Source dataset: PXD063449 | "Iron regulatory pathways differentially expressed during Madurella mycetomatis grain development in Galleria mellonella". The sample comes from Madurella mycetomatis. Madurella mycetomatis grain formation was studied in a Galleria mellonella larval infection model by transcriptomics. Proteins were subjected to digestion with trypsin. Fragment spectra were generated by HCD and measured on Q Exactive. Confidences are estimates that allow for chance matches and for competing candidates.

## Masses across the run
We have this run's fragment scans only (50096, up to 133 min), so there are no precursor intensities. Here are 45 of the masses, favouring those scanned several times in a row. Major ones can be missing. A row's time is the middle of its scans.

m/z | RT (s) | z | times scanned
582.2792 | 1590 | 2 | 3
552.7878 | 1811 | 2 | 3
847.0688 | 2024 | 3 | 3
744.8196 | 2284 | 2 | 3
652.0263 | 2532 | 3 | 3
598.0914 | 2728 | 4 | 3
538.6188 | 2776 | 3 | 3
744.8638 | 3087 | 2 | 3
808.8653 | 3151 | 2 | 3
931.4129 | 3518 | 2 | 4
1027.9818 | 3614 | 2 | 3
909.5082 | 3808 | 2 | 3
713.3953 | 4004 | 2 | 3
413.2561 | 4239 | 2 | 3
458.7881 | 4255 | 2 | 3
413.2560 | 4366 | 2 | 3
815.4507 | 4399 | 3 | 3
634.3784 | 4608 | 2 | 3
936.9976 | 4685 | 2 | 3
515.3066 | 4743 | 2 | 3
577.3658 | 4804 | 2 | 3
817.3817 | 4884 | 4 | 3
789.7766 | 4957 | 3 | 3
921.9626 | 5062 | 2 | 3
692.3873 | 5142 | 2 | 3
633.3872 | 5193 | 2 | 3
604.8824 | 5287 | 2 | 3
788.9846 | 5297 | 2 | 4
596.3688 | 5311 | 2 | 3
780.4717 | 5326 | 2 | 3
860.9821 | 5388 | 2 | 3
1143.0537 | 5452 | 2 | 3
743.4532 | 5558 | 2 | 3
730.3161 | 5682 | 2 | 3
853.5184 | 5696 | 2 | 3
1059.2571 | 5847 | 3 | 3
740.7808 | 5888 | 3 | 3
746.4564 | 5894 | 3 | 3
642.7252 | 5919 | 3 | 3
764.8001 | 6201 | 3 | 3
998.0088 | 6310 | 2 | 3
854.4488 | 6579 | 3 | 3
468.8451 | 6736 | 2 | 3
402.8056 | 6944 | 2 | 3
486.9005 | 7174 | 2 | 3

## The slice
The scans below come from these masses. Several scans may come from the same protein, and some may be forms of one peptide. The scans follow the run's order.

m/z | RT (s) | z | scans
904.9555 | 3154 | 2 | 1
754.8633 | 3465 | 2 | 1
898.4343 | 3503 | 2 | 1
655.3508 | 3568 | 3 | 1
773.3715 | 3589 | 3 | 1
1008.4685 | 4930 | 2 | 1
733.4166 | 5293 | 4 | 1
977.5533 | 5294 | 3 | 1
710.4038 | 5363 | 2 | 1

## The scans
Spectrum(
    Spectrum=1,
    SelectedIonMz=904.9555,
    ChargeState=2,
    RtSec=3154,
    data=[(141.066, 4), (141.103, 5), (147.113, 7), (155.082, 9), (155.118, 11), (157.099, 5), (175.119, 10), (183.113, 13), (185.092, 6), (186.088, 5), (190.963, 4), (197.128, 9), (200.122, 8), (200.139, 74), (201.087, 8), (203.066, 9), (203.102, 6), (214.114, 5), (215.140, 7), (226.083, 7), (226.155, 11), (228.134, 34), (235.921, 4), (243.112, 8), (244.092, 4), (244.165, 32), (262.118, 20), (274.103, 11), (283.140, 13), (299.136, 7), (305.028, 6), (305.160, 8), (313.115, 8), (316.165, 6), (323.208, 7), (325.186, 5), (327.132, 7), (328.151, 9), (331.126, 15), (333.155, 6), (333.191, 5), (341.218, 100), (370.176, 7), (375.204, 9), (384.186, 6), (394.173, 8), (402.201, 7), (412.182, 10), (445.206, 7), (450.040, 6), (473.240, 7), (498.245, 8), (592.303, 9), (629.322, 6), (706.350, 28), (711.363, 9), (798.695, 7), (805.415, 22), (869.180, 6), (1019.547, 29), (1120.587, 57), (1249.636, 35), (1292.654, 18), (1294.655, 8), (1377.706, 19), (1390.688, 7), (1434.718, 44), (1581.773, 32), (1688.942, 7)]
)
Best candidate: NIFGGAETLTVNASTGTR
How sure: 90%
Labelled peaks: 175.119 = y1; 186.088 = internal NA; 197.128 = internal TL-H2O; 200.139 = a2; 201.087 = internal AE; 215.140 = internal TL; 228.134 = b2; 262.118 = internal FGG; 316.165 = y3-NH3; 333.155 = internal FGGA; 333.191 = y3; 375.204 = b3; 592.303 = y6; 706.350 = y7; 805.415 = y8; 1019.547 = y10; 1120.587 = y11; 1249.636 = y12; 1377.706 = y14; 1434.718 = y15; 1581.773 = y16

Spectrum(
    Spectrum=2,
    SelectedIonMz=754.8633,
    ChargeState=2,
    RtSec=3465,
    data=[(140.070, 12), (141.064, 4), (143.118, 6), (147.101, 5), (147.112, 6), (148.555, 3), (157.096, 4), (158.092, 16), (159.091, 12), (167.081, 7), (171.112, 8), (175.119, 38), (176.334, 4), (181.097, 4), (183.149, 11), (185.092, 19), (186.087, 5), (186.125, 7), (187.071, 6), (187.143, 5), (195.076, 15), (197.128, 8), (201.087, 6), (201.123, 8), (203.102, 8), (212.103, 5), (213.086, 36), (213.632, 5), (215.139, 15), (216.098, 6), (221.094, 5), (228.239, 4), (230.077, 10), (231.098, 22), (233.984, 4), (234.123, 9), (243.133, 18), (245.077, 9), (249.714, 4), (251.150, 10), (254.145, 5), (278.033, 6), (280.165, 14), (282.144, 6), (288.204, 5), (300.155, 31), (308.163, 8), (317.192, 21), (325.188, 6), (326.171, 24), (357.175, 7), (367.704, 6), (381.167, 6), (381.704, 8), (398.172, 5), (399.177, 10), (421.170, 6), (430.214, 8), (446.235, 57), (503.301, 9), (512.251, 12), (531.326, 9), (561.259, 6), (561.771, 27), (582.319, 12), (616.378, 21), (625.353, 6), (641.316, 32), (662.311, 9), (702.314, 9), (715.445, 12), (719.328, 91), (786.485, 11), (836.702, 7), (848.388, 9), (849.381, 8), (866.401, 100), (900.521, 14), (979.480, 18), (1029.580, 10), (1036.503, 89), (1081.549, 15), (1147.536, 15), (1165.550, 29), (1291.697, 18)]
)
Best candidate: ETLEGLFGTDEAAR
How sure: 99%
Labelled peaks: 143.118 = internal GL-CO; 158.092 = y1-NH3; 171.112 = internal GL; 175.119 = y1; 187.071 = internal EG; 187.143 = internal TL-CO; 197.128 = internal TL-H2O; 201.087 = internal EA; 203.102 = a2; 213.086 = b2-H2O; 215.139 = internal TL; 231.098 = b2; 243.133 = internal LE; 245.077 = internal DE; 282.144 = internal LEG-H2O; 300.155 = internal LEG; 317.192 = y3; 326.171 = b3-H2O; 421.170 = internal FGTD; 446.235 = y4; 561.259 = y5; 662.311 = y6; 702.314 = y7-NH3; 719.328 = y7; 848.388 = y8-H2O; 849.381 = y8-NH3; 866.401 = y8; 979.480 = y9; 1036.503 = y10; 1147.536 = y11-H2O; 1165.550 = y11

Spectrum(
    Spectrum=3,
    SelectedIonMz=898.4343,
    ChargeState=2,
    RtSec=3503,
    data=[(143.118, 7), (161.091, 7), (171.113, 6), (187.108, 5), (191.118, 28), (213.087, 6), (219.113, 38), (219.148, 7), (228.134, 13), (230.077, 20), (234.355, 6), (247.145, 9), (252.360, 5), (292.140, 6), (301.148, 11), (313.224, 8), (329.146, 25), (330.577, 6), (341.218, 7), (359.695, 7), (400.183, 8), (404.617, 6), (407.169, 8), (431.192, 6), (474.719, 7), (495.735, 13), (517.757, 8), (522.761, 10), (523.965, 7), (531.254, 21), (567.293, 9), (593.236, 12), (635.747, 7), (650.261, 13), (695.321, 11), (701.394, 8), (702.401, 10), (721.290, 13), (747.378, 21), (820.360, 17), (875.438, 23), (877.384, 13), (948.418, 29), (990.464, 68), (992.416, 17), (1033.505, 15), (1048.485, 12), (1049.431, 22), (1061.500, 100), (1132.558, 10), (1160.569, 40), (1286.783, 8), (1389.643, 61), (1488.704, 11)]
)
Best candidate: LGGLGPHDGADAVGGDVFAA
How sure: 99%
Labelled peaks: 143.118 = a2; 161.091 = y2; 171.113 = b2; 191.118 = internal FA-CO; 219.113 = internal FA; 219.148 = internal VF-CO; 228.134 = b3; 230.077 = internal GGD; 247.145 = internal VF; 292.140 = internal GPH; 313.224 = a4; 329.146 = internal VGGD; 341.218 = b4; 407.169 = internal GPHD; 495.735 = b11^2; 531.254 = b12^2; 593.236 = internal PHDGAD; 695.321 = b16^2; 747.378 = b8; 875.438 = b10; 990.464 = b11; 1033.505 = a12; 1061.500 = b12; 1160.569 = b13; 1389.643 = b16; 1488.704 = b17

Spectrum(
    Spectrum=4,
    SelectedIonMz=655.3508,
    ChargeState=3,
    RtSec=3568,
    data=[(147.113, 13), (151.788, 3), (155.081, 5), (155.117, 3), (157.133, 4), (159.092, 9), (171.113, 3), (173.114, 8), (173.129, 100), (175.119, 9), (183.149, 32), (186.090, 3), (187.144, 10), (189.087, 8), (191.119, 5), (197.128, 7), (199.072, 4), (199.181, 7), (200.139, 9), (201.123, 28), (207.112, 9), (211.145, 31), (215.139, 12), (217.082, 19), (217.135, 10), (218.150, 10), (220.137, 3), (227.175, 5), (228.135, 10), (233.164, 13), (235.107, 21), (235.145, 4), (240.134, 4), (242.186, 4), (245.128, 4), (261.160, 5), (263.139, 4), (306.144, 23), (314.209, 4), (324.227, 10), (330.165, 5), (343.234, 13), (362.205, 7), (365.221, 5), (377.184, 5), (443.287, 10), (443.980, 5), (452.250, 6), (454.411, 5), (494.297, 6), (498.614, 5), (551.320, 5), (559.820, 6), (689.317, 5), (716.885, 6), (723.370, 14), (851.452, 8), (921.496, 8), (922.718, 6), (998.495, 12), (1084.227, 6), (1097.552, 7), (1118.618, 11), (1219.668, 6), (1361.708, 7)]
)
Best candidate: TVSELAGWGPLKGDVSFAK via the M+2 peak
How sure: 98%
Labelled peaks: 147.113 = y1; 159.092 = imm. W; 173.129 = a2; 200.139 = y2-H2O; 201.123 = b2; 218.150 = y2; 306.144 = internal SFA; 330.165 = internal SEL; 365.221 = y3; 452.250 = y4; 551.320 = y5; 559.820 = y11^2; 716.885 = y14^2; 723.370 = y7; 851.452 = y8; 998.495 = b10; 1118.618 = y11; 1361.708 = y13

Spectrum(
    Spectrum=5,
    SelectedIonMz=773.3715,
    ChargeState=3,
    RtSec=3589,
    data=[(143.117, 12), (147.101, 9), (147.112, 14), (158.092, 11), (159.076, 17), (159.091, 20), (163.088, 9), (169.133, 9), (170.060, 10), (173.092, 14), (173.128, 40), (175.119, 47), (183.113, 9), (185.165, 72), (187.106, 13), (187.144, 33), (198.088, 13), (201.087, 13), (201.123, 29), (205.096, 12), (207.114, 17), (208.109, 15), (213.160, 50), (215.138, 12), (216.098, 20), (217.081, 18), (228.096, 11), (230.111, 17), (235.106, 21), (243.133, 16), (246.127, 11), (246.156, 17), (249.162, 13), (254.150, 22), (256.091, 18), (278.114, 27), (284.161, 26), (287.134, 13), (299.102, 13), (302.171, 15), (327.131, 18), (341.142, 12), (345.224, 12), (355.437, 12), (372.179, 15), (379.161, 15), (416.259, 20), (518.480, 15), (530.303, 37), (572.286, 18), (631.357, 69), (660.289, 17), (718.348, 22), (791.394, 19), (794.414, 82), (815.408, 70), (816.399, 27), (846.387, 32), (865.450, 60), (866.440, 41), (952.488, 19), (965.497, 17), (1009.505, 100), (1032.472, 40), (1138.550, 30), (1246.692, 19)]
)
Best candidate: LVFSAGTDFGNAEGSAYTNAVAR
How sure: 99%
Labelled peaks: 158.092 = y1-NH3; 175.119 = y1; 185.165 = a2; 198.088 = internal SAG-H2O; 213.160 = b2; 216.098 = internal SAG; 230.111 = internal AGT; 246.156 = y2; 287.134 = internal TNA; 345.224 = y3; 379.161 = internal YTN; 416.259 = y4; 530.303 = y5; 631.357 = y6; 791.394 = b8; 794.414 = y7; 865.450 = y8; 952.488 = y9; 1009.505 = y10; 1138.550 = y11

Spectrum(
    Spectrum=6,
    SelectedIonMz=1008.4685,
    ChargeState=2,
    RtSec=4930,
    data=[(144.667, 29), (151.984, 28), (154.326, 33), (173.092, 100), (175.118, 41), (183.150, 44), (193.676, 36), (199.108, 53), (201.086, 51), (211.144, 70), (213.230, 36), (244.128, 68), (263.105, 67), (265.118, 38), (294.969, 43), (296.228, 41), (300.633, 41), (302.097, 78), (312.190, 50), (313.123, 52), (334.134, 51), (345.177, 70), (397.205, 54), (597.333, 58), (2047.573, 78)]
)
Best candidate: no peptide assigned

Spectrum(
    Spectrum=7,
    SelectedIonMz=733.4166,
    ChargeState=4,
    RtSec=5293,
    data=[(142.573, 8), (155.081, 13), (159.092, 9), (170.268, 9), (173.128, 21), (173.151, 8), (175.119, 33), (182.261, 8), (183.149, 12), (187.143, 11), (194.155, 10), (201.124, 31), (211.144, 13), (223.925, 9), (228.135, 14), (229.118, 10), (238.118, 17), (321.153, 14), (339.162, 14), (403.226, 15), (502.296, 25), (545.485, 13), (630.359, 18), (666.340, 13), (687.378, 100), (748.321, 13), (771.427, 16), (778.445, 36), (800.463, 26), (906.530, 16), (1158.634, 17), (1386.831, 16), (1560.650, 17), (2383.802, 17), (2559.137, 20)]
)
Best candidate: SLLDHVIKPLVEESVIPGTTLGQVLDR via the M+2 peak
How sure: 90%
Labelled peaks: 155.081 = internal PG; 173.128 = a2; 175.119 = y1; 183.149 = internal PL-CO; 201.124 = b2; 211.144 = internal PL; 228.135 = internal QV; 229.118 = internal LD; 403.226 = y3; 502.296 = y4; 630.359 = y5; 687.378 = y6; 778.445 = b7; 800.463 = y7; 906.530 = b8

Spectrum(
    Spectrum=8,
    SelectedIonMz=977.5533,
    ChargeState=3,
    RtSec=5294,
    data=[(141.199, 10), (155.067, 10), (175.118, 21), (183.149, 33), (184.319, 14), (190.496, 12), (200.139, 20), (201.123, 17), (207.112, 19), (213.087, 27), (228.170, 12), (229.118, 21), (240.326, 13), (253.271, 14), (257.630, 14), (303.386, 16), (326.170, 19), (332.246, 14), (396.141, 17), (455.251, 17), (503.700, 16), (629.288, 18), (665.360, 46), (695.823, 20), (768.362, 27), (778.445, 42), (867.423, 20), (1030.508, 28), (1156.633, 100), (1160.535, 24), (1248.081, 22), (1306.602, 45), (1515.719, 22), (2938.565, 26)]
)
Best candidate: SLLDHVIKPLVEESVIPGTTLGQVLDR via the M+2 peak
How sure: 60%
Labelled peaks: 175.118 = y1; 201.123 = b2; 665.360 = b6; 778.445 = b7; 1156.633 = y11

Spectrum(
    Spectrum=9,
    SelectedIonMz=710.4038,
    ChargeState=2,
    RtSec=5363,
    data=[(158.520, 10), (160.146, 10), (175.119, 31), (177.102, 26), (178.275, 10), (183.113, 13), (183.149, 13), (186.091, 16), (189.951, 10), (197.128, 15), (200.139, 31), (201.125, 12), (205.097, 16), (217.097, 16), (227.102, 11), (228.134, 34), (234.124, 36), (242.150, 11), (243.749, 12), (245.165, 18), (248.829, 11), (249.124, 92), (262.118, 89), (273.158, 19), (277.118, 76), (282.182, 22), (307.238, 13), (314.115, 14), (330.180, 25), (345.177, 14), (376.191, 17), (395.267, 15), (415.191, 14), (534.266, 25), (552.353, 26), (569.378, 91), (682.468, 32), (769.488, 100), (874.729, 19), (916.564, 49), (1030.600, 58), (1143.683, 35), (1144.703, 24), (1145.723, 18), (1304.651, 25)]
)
Best candidate: FELNFSLPLALR
How sure: 99%
Labelled peaks: 175.119 = y1; 183.113 = internal SL-H2O; 200.139 = internal LN-CO; 201.125 = internal SL; 228.134 = internal LN; 234.124 = internal NF-CO; 249.124 = a2; 262.118 = internal NF; 277.118 = b2; 282.182 = internal PLA; 395.267 = internal LPLA; 552.353 = y5-NH3; 569.378 = y5; 682.468 = y6; 769.488 = y7; 916.564 = y8; 1030.600 = y9; 1143.683 = y10

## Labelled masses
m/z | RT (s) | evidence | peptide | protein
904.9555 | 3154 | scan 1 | NIFGGAETLTVNASTGTR | Sorting and assembly machinery component 50 B (A0A175WB66)
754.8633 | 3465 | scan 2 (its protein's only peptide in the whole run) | ETLEGLFGTDEAAR | Glutathione S-transferase kappa (A0A175VQP3) (rests on one peptide)
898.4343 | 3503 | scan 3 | LGGLGPHDGADAVGGDVFAA | Sorting and assembly machinery component 50 B (A0A175WB66)
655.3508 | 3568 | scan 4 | TVSELAGWGPLKGDVSFAK via the M+2 peak | Sorting and assembly machinery component 50 B (A0A175WB66)
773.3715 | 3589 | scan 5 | LVFSAGTDFGNAEGSAYTNAVAR | Sorting and assembly machinery component 50 B (A0A175WB66)
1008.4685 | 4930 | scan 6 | unassigned | -
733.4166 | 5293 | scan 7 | SLLDHVIKPLVEESVIPGTTLGQVLDR via the M+2 peak | Sorting and assembly machinery component 50 B (A0A175WB66)
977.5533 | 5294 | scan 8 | SLLDHVIKPLVEESVIPGTTLGQVLDR via the M+2 peak (uncertain) | Sorting and assembly machinery component 50 B (A0A175WB66), if the peptide is right
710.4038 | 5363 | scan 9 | FELNFSLPLALR | Sorting and assembly machinery component 50 B (A0A175WB66)

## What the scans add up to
- Scans 1, 3, 4, 5, 7 and 9: 6 peptides of Sorting and assembly machinery component 50 B (MMYC01_201870, A0A175WB66). These scans cover residues 36-62, 114-154, 269-287, 357-376 and 467-478 of its 496 residues. Scan 8 may belong here too.